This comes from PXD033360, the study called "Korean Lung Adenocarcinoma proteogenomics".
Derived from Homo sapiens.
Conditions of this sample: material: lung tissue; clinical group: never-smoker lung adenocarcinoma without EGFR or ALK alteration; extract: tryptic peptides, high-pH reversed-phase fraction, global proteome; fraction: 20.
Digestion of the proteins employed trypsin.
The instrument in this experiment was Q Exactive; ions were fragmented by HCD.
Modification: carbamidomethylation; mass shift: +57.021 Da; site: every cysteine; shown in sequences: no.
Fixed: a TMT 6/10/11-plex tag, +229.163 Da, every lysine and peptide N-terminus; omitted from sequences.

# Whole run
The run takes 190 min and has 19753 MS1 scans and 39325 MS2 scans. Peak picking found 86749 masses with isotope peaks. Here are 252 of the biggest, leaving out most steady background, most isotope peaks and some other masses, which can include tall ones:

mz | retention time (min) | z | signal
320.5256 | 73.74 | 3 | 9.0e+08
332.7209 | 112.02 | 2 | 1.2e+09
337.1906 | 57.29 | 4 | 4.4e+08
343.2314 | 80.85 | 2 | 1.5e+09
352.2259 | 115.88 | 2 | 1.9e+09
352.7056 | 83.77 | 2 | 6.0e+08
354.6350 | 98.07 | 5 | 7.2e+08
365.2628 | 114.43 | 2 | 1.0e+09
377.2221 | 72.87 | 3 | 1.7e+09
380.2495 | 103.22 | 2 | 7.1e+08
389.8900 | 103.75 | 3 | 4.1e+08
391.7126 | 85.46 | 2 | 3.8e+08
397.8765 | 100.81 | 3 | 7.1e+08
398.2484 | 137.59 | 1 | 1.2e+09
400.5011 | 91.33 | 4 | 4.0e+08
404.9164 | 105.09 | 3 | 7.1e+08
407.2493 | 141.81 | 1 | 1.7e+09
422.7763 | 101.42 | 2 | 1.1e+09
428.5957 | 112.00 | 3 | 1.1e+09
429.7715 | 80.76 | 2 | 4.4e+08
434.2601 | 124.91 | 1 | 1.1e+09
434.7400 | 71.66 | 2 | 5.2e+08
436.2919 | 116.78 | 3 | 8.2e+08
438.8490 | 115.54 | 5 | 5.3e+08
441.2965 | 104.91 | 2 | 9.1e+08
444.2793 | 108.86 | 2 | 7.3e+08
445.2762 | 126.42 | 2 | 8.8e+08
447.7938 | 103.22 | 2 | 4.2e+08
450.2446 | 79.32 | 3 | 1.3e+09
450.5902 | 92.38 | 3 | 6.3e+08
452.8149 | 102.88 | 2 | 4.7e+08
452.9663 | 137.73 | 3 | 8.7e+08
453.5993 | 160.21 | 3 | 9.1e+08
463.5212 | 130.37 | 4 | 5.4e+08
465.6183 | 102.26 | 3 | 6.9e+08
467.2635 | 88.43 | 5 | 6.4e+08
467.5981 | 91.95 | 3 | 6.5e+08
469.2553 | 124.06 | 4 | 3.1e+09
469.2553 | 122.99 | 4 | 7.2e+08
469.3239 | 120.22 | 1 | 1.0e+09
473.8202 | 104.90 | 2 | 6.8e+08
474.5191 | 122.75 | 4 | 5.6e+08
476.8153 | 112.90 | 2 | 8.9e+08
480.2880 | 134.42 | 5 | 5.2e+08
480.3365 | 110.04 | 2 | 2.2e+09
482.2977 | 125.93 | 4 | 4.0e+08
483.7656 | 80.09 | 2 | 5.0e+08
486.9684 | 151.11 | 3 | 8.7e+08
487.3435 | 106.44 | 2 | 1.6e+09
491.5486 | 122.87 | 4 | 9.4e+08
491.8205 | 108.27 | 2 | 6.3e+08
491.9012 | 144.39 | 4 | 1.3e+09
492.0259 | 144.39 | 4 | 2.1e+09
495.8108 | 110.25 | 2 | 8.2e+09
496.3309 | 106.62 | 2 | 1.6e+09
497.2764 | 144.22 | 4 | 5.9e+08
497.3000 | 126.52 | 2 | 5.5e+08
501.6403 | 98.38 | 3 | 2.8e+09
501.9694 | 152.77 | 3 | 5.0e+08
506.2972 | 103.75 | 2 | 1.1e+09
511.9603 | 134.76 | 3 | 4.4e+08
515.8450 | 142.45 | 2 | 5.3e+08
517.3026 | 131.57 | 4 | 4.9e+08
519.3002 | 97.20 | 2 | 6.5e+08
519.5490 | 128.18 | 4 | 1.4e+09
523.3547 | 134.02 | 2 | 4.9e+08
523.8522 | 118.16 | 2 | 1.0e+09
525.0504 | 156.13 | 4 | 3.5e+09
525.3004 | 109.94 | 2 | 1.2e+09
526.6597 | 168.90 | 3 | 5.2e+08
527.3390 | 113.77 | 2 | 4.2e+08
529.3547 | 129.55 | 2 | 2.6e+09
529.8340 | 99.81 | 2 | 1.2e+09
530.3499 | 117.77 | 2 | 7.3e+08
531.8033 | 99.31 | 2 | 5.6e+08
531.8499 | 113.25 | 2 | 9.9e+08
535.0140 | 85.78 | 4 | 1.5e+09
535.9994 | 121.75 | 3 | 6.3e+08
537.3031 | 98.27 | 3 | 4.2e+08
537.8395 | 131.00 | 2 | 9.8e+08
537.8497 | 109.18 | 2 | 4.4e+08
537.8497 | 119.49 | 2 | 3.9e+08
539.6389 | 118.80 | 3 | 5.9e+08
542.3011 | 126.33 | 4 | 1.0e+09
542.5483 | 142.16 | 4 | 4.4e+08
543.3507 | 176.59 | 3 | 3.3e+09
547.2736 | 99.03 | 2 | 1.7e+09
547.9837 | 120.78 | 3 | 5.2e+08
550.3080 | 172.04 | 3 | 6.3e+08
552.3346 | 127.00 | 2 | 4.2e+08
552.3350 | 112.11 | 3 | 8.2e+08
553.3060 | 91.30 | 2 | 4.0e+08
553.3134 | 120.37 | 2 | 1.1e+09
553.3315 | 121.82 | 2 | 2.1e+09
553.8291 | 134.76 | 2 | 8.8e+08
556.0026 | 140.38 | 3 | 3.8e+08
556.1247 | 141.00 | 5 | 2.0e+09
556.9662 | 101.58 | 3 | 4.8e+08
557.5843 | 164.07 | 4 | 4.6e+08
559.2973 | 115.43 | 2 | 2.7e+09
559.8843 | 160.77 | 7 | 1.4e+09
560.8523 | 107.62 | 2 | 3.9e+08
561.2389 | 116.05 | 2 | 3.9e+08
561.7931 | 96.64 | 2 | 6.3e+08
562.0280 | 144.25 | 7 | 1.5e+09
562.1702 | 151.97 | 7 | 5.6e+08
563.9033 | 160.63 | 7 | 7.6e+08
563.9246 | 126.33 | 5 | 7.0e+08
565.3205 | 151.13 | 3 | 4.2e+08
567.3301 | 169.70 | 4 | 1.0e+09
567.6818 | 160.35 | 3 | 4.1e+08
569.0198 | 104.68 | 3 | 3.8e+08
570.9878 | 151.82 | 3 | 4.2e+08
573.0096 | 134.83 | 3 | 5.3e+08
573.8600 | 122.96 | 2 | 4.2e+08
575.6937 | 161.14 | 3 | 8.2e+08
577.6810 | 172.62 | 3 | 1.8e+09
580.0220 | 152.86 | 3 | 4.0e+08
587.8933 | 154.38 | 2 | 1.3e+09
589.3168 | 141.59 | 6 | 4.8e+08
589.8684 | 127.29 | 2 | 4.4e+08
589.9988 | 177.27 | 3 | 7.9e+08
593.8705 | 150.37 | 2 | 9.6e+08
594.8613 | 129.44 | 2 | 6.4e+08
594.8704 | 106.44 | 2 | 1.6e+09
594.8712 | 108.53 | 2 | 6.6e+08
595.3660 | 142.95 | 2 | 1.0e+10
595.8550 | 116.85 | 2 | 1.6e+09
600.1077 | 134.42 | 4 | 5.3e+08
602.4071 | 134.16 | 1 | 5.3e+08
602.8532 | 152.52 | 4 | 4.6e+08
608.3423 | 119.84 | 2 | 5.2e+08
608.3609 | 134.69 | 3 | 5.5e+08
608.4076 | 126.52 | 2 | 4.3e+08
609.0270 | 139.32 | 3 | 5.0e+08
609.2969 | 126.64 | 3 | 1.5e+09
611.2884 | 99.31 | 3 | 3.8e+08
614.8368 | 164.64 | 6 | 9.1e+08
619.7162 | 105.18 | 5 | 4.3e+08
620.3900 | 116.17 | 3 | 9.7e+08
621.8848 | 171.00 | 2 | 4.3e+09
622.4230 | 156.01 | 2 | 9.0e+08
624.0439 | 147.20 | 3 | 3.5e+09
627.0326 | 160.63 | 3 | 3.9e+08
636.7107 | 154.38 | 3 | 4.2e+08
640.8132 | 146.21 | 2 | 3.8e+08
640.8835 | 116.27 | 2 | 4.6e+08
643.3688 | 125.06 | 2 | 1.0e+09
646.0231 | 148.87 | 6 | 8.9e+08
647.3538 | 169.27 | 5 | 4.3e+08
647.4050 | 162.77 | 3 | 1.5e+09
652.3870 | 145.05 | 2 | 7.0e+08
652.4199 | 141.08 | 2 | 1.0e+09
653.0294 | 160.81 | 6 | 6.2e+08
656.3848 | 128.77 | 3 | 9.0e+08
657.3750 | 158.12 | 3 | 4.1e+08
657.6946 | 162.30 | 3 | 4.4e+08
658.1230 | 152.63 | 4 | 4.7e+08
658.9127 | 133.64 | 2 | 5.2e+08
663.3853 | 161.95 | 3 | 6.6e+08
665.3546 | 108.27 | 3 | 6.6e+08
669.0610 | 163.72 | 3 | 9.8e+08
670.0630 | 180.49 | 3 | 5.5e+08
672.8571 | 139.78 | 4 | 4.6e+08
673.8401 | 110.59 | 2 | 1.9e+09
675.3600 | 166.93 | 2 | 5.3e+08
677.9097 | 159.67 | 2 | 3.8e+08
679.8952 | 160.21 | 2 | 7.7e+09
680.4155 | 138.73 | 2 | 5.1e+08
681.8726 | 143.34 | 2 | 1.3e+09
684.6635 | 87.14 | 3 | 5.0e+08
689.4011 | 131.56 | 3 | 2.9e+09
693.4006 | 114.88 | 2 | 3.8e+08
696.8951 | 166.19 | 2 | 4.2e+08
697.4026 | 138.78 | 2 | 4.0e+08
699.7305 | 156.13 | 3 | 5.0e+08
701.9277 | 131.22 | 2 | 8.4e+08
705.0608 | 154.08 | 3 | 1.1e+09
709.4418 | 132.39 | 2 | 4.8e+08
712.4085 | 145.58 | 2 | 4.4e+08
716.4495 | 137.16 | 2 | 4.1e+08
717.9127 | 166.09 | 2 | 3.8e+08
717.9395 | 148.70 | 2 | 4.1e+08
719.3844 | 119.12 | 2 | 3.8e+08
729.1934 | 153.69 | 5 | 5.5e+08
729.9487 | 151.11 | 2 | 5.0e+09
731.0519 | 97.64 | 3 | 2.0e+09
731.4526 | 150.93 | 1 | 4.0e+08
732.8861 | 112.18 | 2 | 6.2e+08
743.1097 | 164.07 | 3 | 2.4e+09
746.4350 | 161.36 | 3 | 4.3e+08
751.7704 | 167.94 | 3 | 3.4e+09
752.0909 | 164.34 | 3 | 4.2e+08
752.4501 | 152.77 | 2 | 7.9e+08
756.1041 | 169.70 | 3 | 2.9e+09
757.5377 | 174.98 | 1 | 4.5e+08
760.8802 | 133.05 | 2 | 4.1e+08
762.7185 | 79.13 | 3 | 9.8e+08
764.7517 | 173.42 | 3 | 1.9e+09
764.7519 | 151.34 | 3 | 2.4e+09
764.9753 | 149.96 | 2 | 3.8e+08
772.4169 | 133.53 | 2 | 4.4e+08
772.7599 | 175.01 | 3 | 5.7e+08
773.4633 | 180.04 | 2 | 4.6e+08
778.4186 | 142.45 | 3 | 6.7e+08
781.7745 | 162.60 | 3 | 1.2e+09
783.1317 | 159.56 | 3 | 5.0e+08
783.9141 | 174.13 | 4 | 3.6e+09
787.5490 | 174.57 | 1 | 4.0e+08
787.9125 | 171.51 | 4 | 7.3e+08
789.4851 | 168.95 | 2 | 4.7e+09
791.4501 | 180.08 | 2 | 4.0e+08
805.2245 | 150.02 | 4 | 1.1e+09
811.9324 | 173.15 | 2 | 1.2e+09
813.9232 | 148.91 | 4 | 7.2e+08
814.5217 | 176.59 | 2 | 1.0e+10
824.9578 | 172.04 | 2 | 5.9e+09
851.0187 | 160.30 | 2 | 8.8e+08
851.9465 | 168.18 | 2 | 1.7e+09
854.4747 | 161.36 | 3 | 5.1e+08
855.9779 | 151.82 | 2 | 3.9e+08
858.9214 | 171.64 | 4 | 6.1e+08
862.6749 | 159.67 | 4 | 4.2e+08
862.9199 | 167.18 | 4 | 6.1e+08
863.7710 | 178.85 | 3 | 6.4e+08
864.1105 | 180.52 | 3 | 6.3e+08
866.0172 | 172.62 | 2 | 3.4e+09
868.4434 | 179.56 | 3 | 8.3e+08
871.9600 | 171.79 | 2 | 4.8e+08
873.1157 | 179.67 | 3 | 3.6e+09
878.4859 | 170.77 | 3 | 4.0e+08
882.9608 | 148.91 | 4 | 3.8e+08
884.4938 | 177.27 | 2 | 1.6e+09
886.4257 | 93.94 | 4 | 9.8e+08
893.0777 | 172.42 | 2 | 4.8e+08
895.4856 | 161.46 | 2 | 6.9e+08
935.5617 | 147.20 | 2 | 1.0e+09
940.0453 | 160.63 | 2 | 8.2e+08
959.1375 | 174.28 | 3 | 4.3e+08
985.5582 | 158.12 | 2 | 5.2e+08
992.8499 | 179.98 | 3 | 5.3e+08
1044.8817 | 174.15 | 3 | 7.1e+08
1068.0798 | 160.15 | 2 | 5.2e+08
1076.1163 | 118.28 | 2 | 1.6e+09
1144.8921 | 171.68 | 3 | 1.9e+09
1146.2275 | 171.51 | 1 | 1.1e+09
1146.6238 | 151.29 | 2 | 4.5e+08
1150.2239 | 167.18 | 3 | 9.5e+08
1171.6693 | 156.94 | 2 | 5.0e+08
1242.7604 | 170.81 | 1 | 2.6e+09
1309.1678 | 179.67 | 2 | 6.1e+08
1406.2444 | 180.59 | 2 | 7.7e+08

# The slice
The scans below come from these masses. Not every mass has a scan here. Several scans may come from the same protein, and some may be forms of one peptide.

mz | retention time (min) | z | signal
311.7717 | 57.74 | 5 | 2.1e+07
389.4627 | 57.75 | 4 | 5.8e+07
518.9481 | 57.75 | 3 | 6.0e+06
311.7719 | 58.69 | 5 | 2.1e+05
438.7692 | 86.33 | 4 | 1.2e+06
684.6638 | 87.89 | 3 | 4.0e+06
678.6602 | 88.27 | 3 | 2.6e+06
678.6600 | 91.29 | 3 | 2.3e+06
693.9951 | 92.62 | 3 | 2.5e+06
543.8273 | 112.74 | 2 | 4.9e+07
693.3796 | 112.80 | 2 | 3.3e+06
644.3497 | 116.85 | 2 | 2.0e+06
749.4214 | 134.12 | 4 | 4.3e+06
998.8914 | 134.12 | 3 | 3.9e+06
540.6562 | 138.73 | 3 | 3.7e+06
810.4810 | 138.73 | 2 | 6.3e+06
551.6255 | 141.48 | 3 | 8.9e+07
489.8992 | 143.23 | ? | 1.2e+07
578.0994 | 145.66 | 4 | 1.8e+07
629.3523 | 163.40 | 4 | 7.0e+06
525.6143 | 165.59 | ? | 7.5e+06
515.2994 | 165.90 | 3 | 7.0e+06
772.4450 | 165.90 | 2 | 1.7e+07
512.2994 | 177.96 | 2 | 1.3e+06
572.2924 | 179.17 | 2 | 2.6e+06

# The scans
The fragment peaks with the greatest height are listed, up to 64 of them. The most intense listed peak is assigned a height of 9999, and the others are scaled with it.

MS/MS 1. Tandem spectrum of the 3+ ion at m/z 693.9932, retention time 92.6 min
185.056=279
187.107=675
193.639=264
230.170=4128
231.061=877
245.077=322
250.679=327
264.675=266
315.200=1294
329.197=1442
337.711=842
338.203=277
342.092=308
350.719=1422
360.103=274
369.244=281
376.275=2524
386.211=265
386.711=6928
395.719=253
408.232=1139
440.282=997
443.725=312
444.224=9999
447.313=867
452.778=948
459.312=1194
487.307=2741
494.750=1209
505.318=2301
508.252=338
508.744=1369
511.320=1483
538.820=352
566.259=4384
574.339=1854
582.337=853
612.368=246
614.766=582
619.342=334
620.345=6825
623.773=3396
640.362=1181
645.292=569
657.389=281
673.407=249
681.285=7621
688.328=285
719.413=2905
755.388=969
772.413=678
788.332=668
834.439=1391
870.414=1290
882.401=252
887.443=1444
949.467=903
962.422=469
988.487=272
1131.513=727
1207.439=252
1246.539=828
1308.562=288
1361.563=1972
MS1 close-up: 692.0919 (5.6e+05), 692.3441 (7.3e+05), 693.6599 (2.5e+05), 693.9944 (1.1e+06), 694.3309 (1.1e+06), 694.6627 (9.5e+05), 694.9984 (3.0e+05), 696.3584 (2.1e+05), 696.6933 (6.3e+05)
Ion assignments: 376.275 y1 +K, 505.318 y2 +T[Formyl], 620.345 y3 +D, 719.413 y4 +V, 834.439 y5 +D, 949.467 y6 +D, 1308.562 y9 +DED, 193.639 b1^2 +R, 264.675 b3^2 +AA, 657.389 b4 +E, 329.197 b4^2, 772.413 b5 +D, 386.711 b5^2, 887.443 b6 +D, 444.224 b6^2, 508.744 b7^2 +E, 1131.513 b8 +D, 566.259 b8^2, 1246.539 b9 +D, 623.773 b9^2, 1361.563 b10 +D, 681.285 b10^2, 788.332 b12^2 +VD, 487.307 y2-18, 440.282 b2-17, 511.320 b3-17, 640.362 b4-17, 755.388 b5-17, 870.414 b6-17, 614.766 b9-18^2, 231.061 int(DD), 245.077 int(ED), 342.092 int(EDD-18), 360.103 int(EDD), 230.170 whole tag
Likeliest peptide: RAAEDDEDDDVDT[Formyl]K (fairly high)

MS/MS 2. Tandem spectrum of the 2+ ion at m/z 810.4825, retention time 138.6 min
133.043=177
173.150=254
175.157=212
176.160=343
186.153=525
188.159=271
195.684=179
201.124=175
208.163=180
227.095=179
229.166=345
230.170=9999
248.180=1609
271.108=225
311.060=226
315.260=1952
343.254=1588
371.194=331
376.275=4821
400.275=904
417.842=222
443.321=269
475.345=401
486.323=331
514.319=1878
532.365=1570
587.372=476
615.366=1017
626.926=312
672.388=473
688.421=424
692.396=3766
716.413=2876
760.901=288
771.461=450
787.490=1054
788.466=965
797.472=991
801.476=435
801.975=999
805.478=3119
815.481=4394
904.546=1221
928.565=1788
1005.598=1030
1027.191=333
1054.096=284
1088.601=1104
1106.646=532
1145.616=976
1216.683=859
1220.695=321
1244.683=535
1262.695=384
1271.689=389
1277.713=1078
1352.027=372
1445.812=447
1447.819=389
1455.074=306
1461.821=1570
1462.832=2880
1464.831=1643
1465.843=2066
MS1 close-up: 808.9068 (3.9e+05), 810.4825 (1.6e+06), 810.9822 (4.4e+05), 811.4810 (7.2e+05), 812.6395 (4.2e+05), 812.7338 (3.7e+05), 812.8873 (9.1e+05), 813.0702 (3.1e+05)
Ion assignments: 376.275 y1 +K, 475.345 y2 +V, 532.365 y3 +G, 692.396 y4 +C, 805.478 y5 +I, 904.546 y6 +V, 1005.598 y7 +T, 1106.646 y8 +T, 1220.695 y9 +N, 1277.713 y10 +G, 343.254 b1 +L, 400.275 b2 +G, 514.319 b3 +N, 615.366 b4 +T, 716.413 b5 +T, 815.481 b6 +V, 928.565 b7 +I, 1088.601 b8 +C, 1145.616 b9 +G, 1244.683 b10 +V, 797.472 b6-18, 315.260 a1, 486.323 a3, 587.372 a4, 688.421 a5, 787.490 a6, 1216.683 a10, 801.476 precursor-18^2, 801.975 precursor-17^2, 201.124 int(TV), 133.043 Imm-C(cam), 230.170 whole tag
Likeliest peptide: LGNTTVICGVK (high)

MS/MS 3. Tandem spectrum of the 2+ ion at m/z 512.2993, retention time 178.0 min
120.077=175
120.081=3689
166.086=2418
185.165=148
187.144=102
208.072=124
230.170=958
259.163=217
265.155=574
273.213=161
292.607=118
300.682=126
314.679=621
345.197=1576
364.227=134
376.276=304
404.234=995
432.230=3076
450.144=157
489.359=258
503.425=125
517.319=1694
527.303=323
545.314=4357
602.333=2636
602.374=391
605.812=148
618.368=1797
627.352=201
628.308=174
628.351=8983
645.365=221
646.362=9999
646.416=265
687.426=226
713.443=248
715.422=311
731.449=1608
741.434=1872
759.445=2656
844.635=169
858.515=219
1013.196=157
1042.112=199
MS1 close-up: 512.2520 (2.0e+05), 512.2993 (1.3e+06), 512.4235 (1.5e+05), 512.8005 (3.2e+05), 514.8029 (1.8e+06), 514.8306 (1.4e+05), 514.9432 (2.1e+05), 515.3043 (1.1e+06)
Ion assignments: 166.086 y1 +F, 265.155 y2 +V, 345.197 b1 +D, 432.230 b2 +S, 545.314 b3 +L, 646.362 b4 +T, 759.445 b5 +L, 858.515 b6 +V, 527.303 b3-18, 628.351 b4-18, 741.434 b5-18, 404.234 a2, 517.319 a3, 618.368 a4, 731.449 a5, 120.081 Imm-F, 230.170 whole tag
Likeliest peptide: DSLTLVF (high)

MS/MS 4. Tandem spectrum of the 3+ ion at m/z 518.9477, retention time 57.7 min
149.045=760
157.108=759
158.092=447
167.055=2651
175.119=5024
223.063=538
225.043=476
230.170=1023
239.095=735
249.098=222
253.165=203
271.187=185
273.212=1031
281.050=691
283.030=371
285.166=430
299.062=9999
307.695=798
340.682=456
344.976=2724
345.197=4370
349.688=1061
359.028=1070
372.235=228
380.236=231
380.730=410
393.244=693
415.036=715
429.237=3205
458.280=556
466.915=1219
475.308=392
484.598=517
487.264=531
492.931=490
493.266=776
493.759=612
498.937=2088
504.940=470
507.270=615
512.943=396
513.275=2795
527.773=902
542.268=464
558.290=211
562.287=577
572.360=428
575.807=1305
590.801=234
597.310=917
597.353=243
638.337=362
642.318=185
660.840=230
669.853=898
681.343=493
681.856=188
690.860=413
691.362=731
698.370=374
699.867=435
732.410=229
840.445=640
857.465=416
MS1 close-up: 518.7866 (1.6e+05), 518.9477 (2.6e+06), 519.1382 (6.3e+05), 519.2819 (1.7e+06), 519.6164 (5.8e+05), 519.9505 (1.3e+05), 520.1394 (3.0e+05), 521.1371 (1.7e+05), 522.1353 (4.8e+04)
Ion assignments: 175.119 y1 +R, 285.166 y4^2 +HTR, 698.370 y5 +E, 349.688 y5^2, 345.197 b1 +D, 458.280 b2 +L, 307.695 b3^2 +R, 857.465 b5 +QD, 429.237 b5^2, 493.759 b6^2 +E, 562.287 b7^2 +H, 690.860 b9^2 +TR, 157.108 y1-18, 158.092 y1-17, 681.343 y5-17, 340.682 y5-18^2, 597.310 y9-17^2, 597.353 b3-17, 840.445 b5-17, 681.856 b9-18^2, 512.943 precursor-18^3, 513.275 precursor-17^3, 230.170 whole tag
Likeliest peptide: DLRQDEHTRR (high)

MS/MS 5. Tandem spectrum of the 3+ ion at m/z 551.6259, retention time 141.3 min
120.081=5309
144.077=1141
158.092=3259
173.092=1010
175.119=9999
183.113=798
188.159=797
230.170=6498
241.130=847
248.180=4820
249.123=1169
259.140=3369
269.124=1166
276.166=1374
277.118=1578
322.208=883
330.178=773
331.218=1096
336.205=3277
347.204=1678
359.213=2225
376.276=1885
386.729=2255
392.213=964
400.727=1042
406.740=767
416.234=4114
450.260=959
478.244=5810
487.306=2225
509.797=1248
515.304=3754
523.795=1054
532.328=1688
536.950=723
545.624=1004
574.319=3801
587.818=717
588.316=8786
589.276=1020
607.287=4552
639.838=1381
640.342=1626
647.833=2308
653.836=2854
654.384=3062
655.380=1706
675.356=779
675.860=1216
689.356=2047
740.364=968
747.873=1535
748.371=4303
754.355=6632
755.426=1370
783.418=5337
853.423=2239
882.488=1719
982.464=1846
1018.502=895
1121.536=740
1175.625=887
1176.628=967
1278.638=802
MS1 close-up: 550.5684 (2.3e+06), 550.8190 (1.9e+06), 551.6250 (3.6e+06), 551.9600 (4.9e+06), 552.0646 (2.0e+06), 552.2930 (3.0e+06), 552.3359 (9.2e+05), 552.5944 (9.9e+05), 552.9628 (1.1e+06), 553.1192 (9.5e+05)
Ion assignments: 175.119 y1 +R, 276.166 y2 +T, 347.204 y3 +A, 478.244 y4 +M, 607.287 y5 +E, 754.355 y6 +F, 853.423 y7 +V, 982.464 y8 +E, 647.833 y11^2 +GVR, 359.213 b1 +E, 416.234 b2 +G, 515.304 b3 +V, 336.205 b4^2 +R, 400.727 b5^2 +E, 450.260 b6^2 +V, 523.795 b7^2 +F, 1175.625 b8 +E, 588.316 b8^2, 653.836 b9^2 +M, 689.356 b10^2 +A, 158.092 y1-17, 259.140 y2-17, 330.178 y3-17, 589.276 y5-18, 1121.536 y9-17, 783.418 b5-17, 392.213 b5-17^2, 882.488 b6-17, 331.218 a1, 487.306 a3, 545.624 precursor-18^3, 173.092 int(AT), 249.123 int(FE-28), 277.118 int(FE), 120.081 Imm-F, 230.170 whole tag, 1176.628 b8 13C
Likeliest peptide: EGVREVFEMATR (high)

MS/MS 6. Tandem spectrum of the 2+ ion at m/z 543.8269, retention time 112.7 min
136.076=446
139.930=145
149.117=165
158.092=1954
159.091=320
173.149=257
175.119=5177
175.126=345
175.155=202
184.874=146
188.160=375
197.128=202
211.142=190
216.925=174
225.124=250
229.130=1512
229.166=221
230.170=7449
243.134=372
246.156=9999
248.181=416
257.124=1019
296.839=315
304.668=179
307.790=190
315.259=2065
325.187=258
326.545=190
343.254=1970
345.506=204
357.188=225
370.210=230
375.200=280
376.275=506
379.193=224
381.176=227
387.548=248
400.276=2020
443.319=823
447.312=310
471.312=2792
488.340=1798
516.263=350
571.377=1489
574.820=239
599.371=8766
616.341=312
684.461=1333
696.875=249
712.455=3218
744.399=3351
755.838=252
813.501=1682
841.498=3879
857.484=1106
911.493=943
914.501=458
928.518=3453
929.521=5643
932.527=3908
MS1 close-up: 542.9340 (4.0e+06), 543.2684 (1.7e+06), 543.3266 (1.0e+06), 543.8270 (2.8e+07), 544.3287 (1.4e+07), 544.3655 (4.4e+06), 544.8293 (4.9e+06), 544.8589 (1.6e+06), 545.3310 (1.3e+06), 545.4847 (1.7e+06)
Ion assignments: 175.119 y1 +R, 246.156 y2 +A, 375.200 y3 +E, 616.341 y5 +QL, 744.399 y7 +GA, 343.254 b1 +L, 400.276 b2 +G, 471.312 b3 +A, 599.371 b4 +Q, 712.455 b5 +L, 841.498 b6 +E, 158.092 y1-17, 229.130 y2-17, 357.188 y3-18, 315.259 a1, 443.319 a3, 571.377 a4, 684.461 a5, 813.501 a6, 225.124 int(LE-18), 243.134 int(LE), 257.124 int(GAQ), 370.210 int(GAQL), 230.170 whole tag
Likeliest peptide: LGAQLEAR (high)

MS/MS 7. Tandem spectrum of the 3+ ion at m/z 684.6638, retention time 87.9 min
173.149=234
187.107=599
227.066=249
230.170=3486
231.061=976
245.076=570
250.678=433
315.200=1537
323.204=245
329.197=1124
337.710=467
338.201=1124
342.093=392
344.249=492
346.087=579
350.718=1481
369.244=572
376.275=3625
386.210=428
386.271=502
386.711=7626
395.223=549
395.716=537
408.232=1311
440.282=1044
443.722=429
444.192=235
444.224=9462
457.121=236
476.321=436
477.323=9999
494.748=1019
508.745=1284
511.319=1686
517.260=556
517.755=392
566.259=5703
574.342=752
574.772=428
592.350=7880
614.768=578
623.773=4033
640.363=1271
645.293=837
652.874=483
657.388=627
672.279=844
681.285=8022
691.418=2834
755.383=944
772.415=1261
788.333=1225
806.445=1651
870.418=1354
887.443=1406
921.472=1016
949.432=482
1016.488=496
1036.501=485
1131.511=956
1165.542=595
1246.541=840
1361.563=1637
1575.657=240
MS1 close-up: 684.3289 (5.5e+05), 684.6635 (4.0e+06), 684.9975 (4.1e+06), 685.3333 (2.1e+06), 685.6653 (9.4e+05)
Against scan 1, the neutral mass is about 27.99 Da lighter. The peaks in common include that scan's b8, b8^2, b9, b9^2, b10, b10^2, b12^2 and y1. Shifted by that mass: scan 1's y2 to 477.323, y3 to 592.350, y4 to 691.418, y5 to 806.445, y6 to 921.472.
Ion assignments: 376.275 y1 +K, 477.323 y2 +T, 592.350 y3 +D, 691.418 y4 +V, 806.445 y5 +D, 921.472 y6 +D, 1036.501 y7 +D, 1165.542 y8 +E, 386.271 b1 +R, 657.388 b4 +AAE, 329.197 b4^2, 772.415 b5 +D, 386.711 b5^2, 887.443 b6 +D, 444.224 b6^2, 1016.488 b7 +E, 508.745 b7^2, 1131.511 b8 +D, 566.259 b8^2, 1246.541 b9 +D, 623.773 b9^2, 1361.563 b10 +D, 681.285 b10^2, 1575.657 b12 +VD, 788.333 b12^2, 574.342 y3-18, 440.282 b2-17, 511.319 b3-17, 640.363 b4-17, 755.383 b5-17, 870.418 b6-17, 614.768 b9-18^2, 672.279 b10-18^2, 227.066 int(ED-18), 231.061 int(DD), 245.076 int(ED), 346.087 int(DDD), 230.170 whole tag
Likeliest peptide: RAAEDDEDDDVDTK (high)

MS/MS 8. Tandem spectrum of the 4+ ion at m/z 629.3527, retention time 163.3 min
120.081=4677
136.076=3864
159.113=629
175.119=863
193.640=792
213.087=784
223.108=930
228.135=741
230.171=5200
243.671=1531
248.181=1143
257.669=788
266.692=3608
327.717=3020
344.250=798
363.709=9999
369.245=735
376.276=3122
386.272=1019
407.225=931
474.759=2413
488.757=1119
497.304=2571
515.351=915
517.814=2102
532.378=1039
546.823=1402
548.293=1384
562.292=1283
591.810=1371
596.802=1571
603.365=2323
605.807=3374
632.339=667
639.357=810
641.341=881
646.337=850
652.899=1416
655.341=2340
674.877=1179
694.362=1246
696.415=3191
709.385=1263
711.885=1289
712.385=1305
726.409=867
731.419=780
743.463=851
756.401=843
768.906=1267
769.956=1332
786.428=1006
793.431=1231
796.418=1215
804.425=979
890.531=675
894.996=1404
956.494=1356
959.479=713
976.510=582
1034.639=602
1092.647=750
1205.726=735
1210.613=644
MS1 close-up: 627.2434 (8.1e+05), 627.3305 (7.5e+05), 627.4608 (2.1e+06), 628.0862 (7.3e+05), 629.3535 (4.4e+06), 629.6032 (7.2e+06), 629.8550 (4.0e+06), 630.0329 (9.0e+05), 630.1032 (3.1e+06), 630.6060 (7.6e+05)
Ion assignments: 376.276 y1 +K, 532.378 y2 +R, 266.692 y2^2, 1092.647 y7, 546.823 y7^2, 1205.726 y8 +L, 603.365 y8^2, 652.899 y9^2 +V, 696.415 y10^2 +S, 769.956 y11^2 +F, 894.996 y13^2 +SY, 386.272 b1 +R, 193.640 b1^2, 257.669 b2^2 +Q, 726.409 b4 +PD, 363.709 b4^2, 407.225 b5^2 +S, 976.510 b6 +Y, 488.757 b6^2, 562.292 b7^2 +F, 1210.613 b8 +S, 605.807 b8^2, 655.341 b9^2 +V, 711.885 b10^2 +L, 768.906 b11^2 +N, 804.425 b12^2 +A, 515.351 y2-17, 743.463 y4-17, 890.531 y5-17, 497.304 b2-17, 709.385 b4-17, 796.418 b5-17, 959.479 b6-17, 596.802 b8-18^2, 646.337 b9-18^2, 213.087 int(PD), 228.135 int(LN), 120.081 Imm-F, 136.076 Imm-Y, 230.171 whole tag, 712.385 b10^2 13C
Likeliest peptide: RQPDSYFSVLNAFIDRK (high)

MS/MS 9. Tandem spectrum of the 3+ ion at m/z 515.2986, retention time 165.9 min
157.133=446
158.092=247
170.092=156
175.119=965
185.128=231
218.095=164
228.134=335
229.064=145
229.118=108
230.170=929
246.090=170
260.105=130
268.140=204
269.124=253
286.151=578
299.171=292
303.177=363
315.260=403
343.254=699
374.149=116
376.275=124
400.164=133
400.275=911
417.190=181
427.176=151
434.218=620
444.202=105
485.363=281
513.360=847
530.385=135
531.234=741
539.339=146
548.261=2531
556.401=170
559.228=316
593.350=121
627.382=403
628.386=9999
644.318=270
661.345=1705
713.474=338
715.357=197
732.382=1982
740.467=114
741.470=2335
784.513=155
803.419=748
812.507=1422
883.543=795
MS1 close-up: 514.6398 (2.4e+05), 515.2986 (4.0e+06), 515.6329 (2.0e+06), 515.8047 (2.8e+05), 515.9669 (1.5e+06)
Ion assignments: 175.119 y1 +R, 303.177 y2 +Q, 434.218 y3 +M, 548.261 y4 +N, 661.345 y5 +L, 732.382 y6 +A, 803.419 y7 +A, 343.254 b1 +I, 400.275 b2 +G, 513.360 b3 +L, 628.386 b4 +D, 741.470 b5 +L, 812.507 b6 +A, 883.543 b7 +A, 158.092 y1-17, 286.151 y2-17, 417.190 y3-17, 531.234 y4-17, 644.318 y5-17, 715.357 y6-17, 315.260 a1, 485.363 a3, 713.474 a5, 784.513 a6, 157.133 int(LA-28), 185.128 int(LA), 218.095 int(NM-28), 228.134 int(LN), 229.118 int(LD), 246.090 int(NM), 260.105 int(MQ), 299.171 int(ALN), 374.149 int(NMQ), 230.170 whole tag
Likeliest peptide: IGLDLAALNMQR (high)

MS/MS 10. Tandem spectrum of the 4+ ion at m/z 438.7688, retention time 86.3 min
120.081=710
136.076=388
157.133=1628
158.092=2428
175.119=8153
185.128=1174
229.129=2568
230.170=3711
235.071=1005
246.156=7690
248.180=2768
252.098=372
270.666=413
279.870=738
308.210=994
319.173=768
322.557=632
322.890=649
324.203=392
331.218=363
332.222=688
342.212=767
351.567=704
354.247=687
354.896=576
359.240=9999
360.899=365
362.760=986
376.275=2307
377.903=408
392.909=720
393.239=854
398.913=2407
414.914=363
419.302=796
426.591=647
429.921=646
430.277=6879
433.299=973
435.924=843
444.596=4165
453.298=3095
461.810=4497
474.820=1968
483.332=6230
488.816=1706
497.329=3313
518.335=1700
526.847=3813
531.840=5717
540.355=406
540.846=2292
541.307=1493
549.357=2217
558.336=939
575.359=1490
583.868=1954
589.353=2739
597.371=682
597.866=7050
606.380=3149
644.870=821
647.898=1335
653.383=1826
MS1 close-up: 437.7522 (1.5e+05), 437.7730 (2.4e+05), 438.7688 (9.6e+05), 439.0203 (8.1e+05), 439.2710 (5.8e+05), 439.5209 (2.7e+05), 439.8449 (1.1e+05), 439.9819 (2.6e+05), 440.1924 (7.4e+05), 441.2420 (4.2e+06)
Ion assignments: 175.119 y1 +R, 246.156 y2 +A, 359.240 y3 +L, 430.277 y4 +A, 558.336 y5 +Q, 433.299 b5^2, 461.810 b6^2 +G, 308.210 b6^3, 497.329 b7^2 +A, 540.846 b8^2 +S, 360.899 b8^3, 597.866 b9^2 +N, 398.913 b9^3, 158.092 y1-17, 229.129 y2-17, 342.212 y3-17, 541.307 y5-17, 453.298 b6-17^2, 488.816 b7-17^2, 531.840 b8-18^2, 589.353 b9-17^2, 653.383 b10-17^2, 157.133 int(AL-28), 185.128 int(AL), 230.170 whole tag
Likeliest peptide: RRPLLGASNQALAR (high)

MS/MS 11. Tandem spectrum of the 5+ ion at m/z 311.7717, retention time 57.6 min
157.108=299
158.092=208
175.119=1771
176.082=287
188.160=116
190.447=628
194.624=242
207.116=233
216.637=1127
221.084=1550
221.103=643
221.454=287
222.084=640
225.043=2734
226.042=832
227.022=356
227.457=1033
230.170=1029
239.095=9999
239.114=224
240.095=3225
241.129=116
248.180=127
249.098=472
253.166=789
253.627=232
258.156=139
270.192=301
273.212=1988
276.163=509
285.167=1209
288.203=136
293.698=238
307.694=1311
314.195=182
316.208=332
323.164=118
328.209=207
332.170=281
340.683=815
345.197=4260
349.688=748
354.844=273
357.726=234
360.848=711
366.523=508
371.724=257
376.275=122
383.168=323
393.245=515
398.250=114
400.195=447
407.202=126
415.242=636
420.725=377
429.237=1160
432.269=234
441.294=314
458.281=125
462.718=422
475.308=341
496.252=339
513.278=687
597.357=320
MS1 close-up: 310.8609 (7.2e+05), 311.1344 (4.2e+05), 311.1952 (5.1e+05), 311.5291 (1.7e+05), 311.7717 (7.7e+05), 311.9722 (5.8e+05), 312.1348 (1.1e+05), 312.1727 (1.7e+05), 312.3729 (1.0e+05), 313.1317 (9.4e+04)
The same neutral mass as scan 4, at another charge and at about the same time. The peaks in common include that scan's b1, b2, b3^2, b5^2, y1, y4^2 and y5^2.
Ion assignments: 175.119 y1 +R, 432.269 y3 +TR, 216.637 y3^2, 285.167 y4^2 +H, 190.447 y4^3, 349.688 y5^2 +E, 407.202 y6^2 +D, 366.523 y8^3 +RQ, 345.197 b1 +D, 458.281 b2 +L, 307.694 b3^2 +R, 371.724 b4^2 +Q, 429.237 b5^2 +D, 157.108 y1-18, 158.092 y1-17, 314.195 y2-17, 415.242 y3-17, 276.163 y4-18^2, 340.683 y5-18^2, 462.718 y7-17^2, 597.357 b3-17, 420.725 b5-17^2, 398.250 int(LRQ), 400.195 int(RQD), 513.278 int(LRQD), 230.170 whole tag
Likeliest peptide: DLRQDEHTRR (high)

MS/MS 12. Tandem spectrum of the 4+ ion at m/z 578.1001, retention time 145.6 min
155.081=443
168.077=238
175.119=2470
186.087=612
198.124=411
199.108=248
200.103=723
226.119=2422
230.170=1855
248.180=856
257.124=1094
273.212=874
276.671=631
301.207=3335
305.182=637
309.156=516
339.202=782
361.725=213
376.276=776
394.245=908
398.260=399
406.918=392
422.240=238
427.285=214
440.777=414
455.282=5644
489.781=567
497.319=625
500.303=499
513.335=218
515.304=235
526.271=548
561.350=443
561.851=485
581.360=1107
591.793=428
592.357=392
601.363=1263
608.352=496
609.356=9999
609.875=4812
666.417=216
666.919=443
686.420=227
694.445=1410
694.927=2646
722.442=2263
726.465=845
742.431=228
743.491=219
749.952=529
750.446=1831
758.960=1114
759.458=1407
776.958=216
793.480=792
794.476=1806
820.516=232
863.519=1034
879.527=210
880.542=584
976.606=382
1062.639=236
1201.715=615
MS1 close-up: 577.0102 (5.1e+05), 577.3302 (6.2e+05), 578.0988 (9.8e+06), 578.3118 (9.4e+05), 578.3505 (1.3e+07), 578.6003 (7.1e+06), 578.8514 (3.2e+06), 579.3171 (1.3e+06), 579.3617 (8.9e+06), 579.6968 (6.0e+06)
Ion assignments: 175.119 y1 +R, 743.491 y6, 880.542 y7 +H, 440.777 y7^2, 497.319 y8^2 +L, 561.350 y9^2 +Q, 609.875 y10^2 +P, 406.918 y10^3, 666.417 y11^2 +L, 694.927 y12^2 +G, 758.960 y13^2 +Q, 794.476 y14^2 +A, 879.527 y16^2 +GL, 301.207 b1 +A, 398.260 b2 +P, 455.282 b3 +G, 609.356 b5 +PG, 722.442 b6 +L, 793.480 b7 +A, 726.465 y6-17, 863.519 y7-17, 976.606 y8-17, 1201.715 y10-17, 601.363 y10-17^2, 686.420 y12-17^2, 749.952 y13-18^2, 750.446 y13-17^2, 273.212 a1, 427.285 a3, 581.360 a5, 694.445 a6, 155.081 int(PG), 186.087 int(QG), 198.124 int(PQ-28), 200.103 int(AQ), 226.119 int(PQ), 257.124 int(AQG), 309.156 int(PGPG), 339.202 int(LPQ), 422.240 int(PGPGL), 230.170 whole tag, 561.851 y9^2 13C, 759.458 y13^2 13C
Likeliest peptide: APGPGLAQGLPQLHSLVLRR (high)

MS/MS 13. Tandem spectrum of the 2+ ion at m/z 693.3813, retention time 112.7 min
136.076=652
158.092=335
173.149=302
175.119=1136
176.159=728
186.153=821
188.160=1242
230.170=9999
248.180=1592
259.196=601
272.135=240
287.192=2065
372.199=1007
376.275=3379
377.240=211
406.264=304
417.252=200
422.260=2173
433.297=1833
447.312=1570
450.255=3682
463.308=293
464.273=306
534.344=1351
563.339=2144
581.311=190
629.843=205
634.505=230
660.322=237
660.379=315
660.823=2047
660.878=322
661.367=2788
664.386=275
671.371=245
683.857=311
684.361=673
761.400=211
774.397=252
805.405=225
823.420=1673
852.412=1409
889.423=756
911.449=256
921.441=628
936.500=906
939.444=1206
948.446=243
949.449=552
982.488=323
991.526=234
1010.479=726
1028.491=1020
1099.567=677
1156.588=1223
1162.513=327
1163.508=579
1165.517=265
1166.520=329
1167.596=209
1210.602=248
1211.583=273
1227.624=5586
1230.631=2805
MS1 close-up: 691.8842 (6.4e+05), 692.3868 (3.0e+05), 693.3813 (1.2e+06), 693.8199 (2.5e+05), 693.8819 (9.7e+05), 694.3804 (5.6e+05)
Ion assignments: 376.275 y1 +K, 447.312 y2 +A, 534.344 y3 +S, 823.420 y5 +EC, 936.500 y6 +L, 1099.567 y7 +Y, 287.192 b1 +G, 450.255 b2 +Y, 563.339 b3 +L, 852.412 b5 +EC, 939.444 b6 +S, 1010.479 b7 +A, 805.405 y5-18, 921.441 b6-18, 259.196 a1, 422.260 a2, 911.449 a6, 982.488 a7, 136.076 Imm-Y, 230.170 whole tag
Likeliest peptide: GYLECSAK (high)

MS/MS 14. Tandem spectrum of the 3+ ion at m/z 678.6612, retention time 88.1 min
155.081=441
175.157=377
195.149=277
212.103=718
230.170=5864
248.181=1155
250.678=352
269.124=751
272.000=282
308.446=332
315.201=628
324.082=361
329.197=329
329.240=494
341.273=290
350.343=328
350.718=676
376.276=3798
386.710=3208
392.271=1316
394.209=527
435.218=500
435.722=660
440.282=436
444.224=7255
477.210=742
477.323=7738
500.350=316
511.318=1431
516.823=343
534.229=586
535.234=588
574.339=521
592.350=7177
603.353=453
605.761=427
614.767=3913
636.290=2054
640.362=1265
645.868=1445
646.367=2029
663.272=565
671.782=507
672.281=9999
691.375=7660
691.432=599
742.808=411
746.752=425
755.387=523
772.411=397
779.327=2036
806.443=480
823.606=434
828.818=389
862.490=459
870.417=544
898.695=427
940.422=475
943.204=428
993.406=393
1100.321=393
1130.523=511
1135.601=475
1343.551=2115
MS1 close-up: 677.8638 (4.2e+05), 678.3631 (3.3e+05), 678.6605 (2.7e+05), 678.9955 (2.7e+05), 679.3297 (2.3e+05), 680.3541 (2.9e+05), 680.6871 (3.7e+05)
Ion assignments: 376.276 y1 +K, 477.323 y2 +T, 592.350 y3 +D, 806.443 y5 +DV, 329.197 b4^2, 772.411 b5 +D, 386.710 b5^2, 444.224 b6^2 +D, 614.767 b9^2 +ED[Dehydrated]D, 1343.551 b10 +D, 672.281 b10^2, 779.327 b12^2 +VD, 574.339 y3-18, 440.282 b2-17, 511.318 b3-17, 640.362 b4-17, 755.387 b5-17, 870.417 b6-17, 435.218 b6-18^2, 605.761 b9-18^2, 663.272 b10-18^2, 500.350 a3, 230.170 whole tag
Likeliest peptide: RAAEDDED[Dehydrated]DDVDTK (very low) / RAAEDDEDD[Dehydrated]DVDTK (very low) / RAAEDDE[Dehydrated]DDDVDTK (very low)
The site of the modification is ambiguous.

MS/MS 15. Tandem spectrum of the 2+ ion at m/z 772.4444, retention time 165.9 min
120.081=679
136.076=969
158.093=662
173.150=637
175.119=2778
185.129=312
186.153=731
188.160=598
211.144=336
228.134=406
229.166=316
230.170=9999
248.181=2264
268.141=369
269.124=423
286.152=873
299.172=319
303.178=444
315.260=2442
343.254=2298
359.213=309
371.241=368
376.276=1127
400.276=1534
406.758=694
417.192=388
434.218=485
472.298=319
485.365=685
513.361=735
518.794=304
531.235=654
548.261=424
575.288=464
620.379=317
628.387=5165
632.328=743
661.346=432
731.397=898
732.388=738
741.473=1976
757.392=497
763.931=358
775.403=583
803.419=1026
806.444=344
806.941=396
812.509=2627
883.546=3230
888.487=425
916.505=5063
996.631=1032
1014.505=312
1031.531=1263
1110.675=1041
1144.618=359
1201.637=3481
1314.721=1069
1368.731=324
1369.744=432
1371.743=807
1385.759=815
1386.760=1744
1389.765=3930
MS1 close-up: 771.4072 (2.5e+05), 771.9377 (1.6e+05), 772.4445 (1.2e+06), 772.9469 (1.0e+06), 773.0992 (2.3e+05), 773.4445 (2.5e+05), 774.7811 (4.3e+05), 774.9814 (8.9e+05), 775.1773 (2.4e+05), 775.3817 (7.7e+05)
Same neutral mass as scan 9, in a different charge state and at about the same time. Recurring here: scan 9's b7, y1, y2, y3, y4, y5, y6 and y7.
Ion assignments: 175.119 y1 +R, 303.178 y2 +Q, 434.218 y3 +M, 548.261 y4 +N, 661.346 y5 +L, 732.388 y6 +A, 803.419 y7 +A, 916.505 y8 +L, 1031.531 y9 +D, 1144.618 y10 +L, 1201.637 y11 +G, 343.254 b1 +I, 400.276 b2 +G, 513.361 b3 +L, 628.387 b4 +D, 741.473 b5 +L, 812.509 b6 +A, 883.546 b7 +A, 996.631 b8 +L, 1110.675 b9 +N, 158.093 y1-17, 286.152 y2-17, 417.192 y3-17, 531.235 y4-17, 1014.505 y9-17, 315.260 a1, 485.365 a3, 763.931 precursor-17^2, 185.129 int(LA), 228.134 int(LN), 299.172 int(ALN), 230.170 whole tag
Likeliest peptide: IGLDLAALNMQR (high)

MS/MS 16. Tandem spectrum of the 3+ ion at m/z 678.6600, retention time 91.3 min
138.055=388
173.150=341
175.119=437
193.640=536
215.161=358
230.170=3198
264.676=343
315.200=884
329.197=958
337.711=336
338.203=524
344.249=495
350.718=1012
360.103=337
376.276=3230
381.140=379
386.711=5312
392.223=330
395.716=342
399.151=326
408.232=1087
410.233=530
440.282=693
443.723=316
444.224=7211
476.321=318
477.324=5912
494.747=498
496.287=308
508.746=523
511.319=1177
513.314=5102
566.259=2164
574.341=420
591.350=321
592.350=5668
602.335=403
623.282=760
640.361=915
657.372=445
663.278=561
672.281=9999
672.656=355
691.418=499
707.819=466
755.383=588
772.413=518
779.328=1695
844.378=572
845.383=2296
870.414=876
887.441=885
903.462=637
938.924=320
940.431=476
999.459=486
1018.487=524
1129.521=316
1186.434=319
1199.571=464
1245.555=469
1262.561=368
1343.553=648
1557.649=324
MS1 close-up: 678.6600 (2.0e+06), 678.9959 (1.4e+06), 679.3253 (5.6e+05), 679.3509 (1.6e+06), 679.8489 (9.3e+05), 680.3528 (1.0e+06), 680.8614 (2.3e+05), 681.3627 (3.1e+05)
Ion assignments: 376.276 y1 +K, 477.324 y2 +T, 592.350 y3 +D, 691.418 y4 +V, 903.462 y6 +D[Dehydrated]D, 1018.487 y7 +D, 1262.561 y9 +DE, 193.640 b1^2 +R, 264.676 b3^2 +AA, 329.197 b4^2 +E, 772.413 b5 +D, 386.711 b5^2, 887.441 b6 +D, 444.224 b6^2, 508.746 b7^2 +E, 566.259 b8^2 +D, 1343.553 b10 +D[Dehydrated]D, 672.281 b10^2, 1557.649 b12 +VD, 779.328 b12^2, 574.341 y3-18, 443.723 y6-17^2, 1129.521 y8-18, 440.282 b2-17, 511.319 b3-17, 640.361 b4-17, 755.383 b5-17, 870.414 b6-17, 999.459 b7-17, 663.278 b10-18^2, 672.656 precursor-18^3, 360.103 int(EDD), 230.170 whole tag
Likeliest peptide: RAAEDDEDD[Dehydrated]DVDTK (low) / RAAEDDEDDD[Dehydrated]VDTK (low)
The site of the modification is ambiguous.

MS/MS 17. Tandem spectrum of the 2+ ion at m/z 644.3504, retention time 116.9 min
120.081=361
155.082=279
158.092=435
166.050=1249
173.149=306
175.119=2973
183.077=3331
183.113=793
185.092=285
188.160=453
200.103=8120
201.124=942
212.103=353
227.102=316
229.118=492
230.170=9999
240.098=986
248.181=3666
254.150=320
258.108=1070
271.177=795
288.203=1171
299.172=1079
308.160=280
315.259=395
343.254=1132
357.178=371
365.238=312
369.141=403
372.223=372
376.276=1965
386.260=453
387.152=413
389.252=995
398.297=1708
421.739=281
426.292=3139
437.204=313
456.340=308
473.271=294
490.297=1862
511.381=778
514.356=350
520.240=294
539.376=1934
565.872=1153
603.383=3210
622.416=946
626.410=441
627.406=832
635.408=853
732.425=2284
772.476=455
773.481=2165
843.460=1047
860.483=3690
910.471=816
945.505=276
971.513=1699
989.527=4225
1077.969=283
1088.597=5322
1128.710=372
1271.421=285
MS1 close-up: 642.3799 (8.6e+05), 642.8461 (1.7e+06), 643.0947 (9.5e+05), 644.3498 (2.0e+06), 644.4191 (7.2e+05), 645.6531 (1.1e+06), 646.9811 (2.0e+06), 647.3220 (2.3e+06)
Ion assignments: none made
Likeliest peptide: unassigned

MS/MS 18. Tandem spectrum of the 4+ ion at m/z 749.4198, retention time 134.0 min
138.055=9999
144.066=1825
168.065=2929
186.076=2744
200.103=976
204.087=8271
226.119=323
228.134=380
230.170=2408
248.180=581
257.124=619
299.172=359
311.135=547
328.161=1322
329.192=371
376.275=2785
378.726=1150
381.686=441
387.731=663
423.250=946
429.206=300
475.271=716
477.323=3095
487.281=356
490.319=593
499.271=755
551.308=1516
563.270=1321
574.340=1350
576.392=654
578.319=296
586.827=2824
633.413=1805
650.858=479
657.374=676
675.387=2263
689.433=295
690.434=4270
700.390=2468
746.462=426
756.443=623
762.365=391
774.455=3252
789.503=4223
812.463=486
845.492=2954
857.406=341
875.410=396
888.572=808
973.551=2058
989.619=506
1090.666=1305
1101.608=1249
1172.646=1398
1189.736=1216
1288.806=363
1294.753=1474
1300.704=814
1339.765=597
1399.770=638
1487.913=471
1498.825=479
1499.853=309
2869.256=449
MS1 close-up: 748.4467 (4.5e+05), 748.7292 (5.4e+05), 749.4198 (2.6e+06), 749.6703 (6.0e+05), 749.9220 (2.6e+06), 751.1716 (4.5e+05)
Ion assignments: 376.275 y1 +K, 477.323 y2 +T, 576.392 y3 +V, 633.413 y4 +G, 690.434 y5 +G, 789.503 y6 +V, 888.572 y7 +V, 989.619 y8 +T, 1090.666 y9 +T, 1189.736 y10 +V, 1288.806 y11 +V, 475.271 b3 +SGT, 574.340 b4 +V, 675.387 b5 +T, 774.455 b6 +V, 845.492 b7 +A, 973.551 b8 +Q, 1101.608 b9 +Q, 1172.646 b10 +A, 1300.704 b11 +Q, 1399.770 b12 +V, 657.374 b5-18, 756.443 b6-18, 746.462 a6, 138.055 HexNAc fragment oxonium, 144.066 HexNAc fragment oxonium, 168.065 HexNAc-2H2O oxonium, 186.076 HexNAc-H2O oxonium, 204.087 HexNAc oxonium, 1294.753 Y0^2, 200.103 int(AQ), 228.134 int(QV), 257.124 int(QQ), 299.172 int(VAQ), 328.161 int(AQQ), 230.170 whole tag
Likeliest peptide: SGTVTVAQQAQVVTTVVGGVTK with O-linked sugar of composition HexNAc2 (+406.159 Da) (unlocalised) (fairly high)

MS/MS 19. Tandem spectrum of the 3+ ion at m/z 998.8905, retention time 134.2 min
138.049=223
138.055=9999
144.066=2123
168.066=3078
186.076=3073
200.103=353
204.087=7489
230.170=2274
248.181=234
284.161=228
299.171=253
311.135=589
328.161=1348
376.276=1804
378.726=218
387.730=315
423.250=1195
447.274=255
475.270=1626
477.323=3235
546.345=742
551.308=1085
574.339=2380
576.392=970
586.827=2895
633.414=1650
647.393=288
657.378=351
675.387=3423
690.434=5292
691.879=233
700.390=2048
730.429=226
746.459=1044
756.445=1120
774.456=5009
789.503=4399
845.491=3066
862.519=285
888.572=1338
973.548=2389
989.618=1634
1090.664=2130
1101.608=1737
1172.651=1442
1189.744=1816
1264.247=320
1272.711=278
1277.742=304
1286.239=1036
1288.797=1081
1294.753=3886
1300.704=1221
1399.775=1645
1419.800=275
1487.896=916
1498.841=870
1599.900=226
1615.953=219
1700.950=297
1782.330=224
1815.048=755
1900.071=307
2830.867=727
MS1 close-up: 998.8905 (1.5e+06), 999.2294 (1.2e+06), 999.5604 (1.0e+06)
Ion assignments: 376.276 y1 +K, 477.323 y2 +T, 576.392 y3 +V, 633.414 y4 +G, 690.434 y5 +G, 789.503 y6 +V, 888.572 y7 +V, 989.618 y8 +T, 1090.664 y9 +T, 1189.744 y10 +V, 1288.797 y11 +V, 1487.896 y13 +AQ, 1615.953 y14 +Q, 1815.048 y16 +AQ, 475.270 b3 +SGT, 574.339 b4 +V, 675.387 b5 +T, 774.456 b6 +V, 845.491 b7 +A, 973.548 b8 +Q, 1101.608 b9 +Q, 1172.651 b10 +A, 1300.704 b11 +Q, 1399.775 b12 +V, 1498.841 b13 +V, 1599.900 b14 +T, 1700.950 b15 +T, 657.378 b5-18, 756.445 b6-18, 447.274 a3, 546.345 a4, 647.393 a5, 746.459 a6, 1272.711 a11, 138.055 HexNAc fragment oxonium, 144.066 HexNAc fragment oxonium, 168.066 HexNAc-2H2O oxonium, 186.076 HexNAc-H2O oxonium, 204.087 HexNAc oxonium, 1294.753 Y0^2, 200.103 int(AQ), 299.171 int(VAQ), 328.161 int(AQQ), 230.170 whole tag
Likeliest peptide: SGTVTVAQQAQVVTTVVGGVTK + O-linked sugar of composition HexNAc2 (+406.159 Da) (site open) (fairly high)

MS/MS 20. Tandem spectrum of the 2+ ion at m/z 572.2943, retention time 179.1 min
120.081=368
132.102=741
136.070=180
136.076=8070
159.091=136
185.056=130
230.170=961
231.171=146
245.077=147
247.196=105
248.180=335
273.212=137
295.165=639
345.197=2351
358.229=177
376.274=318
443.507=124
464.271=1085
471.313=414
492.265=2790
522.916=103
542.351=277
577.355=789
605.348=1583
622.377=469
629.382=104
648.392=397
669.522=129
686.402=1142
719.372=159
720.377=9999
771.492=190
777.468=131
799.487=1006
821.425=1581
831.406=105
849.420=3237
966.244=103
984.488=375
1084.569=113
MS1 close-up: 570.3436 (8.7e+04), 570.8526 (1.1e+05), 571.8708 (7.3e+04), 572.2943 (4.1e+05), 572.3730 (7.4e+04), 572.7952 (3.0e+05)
Ion assignments: 132.102 y1 +I, 295.165 y2 +Y, 345.197 b1 +D, 492.265 b2 +F, 605.348 b3 +L, 720.377 b4 +D, 849.420 b5 +E, 831.406 b5-18, 464.271 a2, 577.355 a3, 821.425 a5, 245.077 int(DE), 120.081 Imm-F, 136.076 Imm-Y, 230.170 whole tag
Likeliest peptide: DFLDEYI (high)

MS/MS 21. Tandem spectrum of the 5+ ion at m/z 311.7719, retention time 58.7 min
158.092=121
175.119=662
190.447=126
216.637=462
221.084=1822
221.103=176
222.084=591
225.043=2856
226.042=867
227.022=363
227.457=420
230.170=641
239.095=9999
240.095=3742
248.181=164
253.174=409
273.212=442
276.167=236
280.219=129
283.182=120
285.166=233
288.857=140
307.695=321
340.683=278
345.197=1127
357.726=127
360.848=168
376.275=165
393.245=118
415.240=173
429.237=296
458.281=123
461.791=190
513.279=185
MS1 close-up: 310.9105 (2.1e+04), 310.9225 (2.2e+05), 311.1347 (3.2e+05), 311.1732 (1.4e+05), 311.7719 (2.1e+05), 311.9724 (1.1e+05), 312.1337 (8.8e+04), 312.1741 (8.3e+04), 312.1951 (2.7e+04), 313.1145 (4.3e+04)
Same precursor as scan 11. The peaks in common include scan 11's b1, b2, b3^2, b5^2, y1, y3^2, y4^2 and y4^3.
Ion assignments: 175.119 y1 +R, 216.637 y3^2 +TR, 285.166 y4^2 +H, 190.447 y4^3, 345.197 b1 +D, 458.281 b2 +L, 307.695 b3^2 +R, 429.237 b5^2 +QD, 158.092 y1-17, 415.240 y3-17, 340.683 y5-18^2, 230.170 whole tag
Likeliest peptide: DLRQDEHTRR (fairly high)

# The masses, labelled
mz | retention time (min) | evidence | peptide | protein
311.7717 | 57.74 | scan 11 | DLRQDEHTRR | RHOC
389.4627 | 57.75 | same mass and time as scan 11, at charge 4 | DLRQDEHTRR | RHOC
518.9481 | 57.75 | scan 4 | DLRQDEHTRR | RHOC
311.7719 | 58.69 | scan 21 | DLRQDEHTRR | RHOC
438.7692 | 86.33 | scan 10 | RRPLLGASNQALAR | EPX
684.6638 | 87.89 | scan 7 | RAAEDDEDDDVDTK | PTMA
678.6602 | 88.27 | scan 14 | RAAEDDED[Dehydrated]DDVDTK (site uncertain) | PTMA
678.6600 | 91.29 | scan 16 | RAAEDDEDD[Dehydrated]DVDTK (site uncertain) | PTMA
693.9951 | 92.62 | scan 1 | RAAEDDEDDDVDT[Formyl]K | PTMA
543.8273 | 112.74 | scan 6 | LGAQLEAR | GBP2
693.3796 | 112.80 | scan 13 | GYLECSAK | RHOC (or a close relative)
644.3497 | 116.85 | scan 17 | not assigned | -
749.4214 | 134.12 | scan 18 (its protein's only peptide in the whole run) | SGTVTVAQQAQVVTTVVGGVTK + O-linked sugar of composition HexNAc2 (+406.159 Da) (site open) | HCFC1 (rests on one peptide)
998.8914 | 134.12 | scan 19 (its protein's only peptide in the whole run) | SGTVTVAQQAQVVTTVVGGVTK with O-linked sugar of composition HexNAc2 (+406.159 Da); the site is not settled | HCFC1 (rests on one peptide)
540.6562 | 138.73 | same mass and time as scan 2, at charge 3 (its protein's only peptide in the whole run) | LGNTTVICGVK | EXOSC8 (rests on one peptide)
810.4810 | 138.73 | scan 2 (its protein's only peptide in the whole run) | LGNTTVICGVK | EXOSC8 (rests on one peptide)
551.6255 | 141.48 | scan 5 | EGVREVFEMATR | RHOC
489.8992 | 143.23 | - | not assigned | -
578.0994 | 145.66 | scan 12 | APGPGLAQGLPQLHSLVLRR | LRRC47
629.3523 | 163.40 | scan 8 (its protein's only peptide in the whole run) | RQPDSYFSVLNAFIDRK | ATG4B (rests on one peptide)
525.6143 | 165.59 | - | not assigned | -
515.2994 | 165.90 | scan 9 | IGLDLAALNMQR | EPX
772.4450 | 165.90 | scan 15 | IGLDLAALNMQR | EPX
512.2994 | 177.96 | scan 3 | DSLTLVF | DDX3X (or a close relative)
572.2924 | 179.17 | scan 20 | DFLDEYI | DDX3X (or a close relative)

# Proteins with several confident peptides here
- Scans 3 and 20: 2 peptides of ATP-dependent RNA helicase DDX3X (DDX3X, O00571). These scans cover residues 395-401 and 441-447 of its 662 residues. Each could also come from a close relative.
- Scans 4, 5, 11, 13 and 21: 3 peptides of Rho-related GTP-binding protein RhoC (RHOC, P08134). These scans cover residues 120-129, 155-162 and 165-176 of its 193 residues. 1 of the peptides could also come from a close relative.
- Scans 9, 10 and 15: 2 peptides of Eosinophil peroxidase (EPX, P11678). These scans cover residues 156-169 and 551-562 of its 715 residues.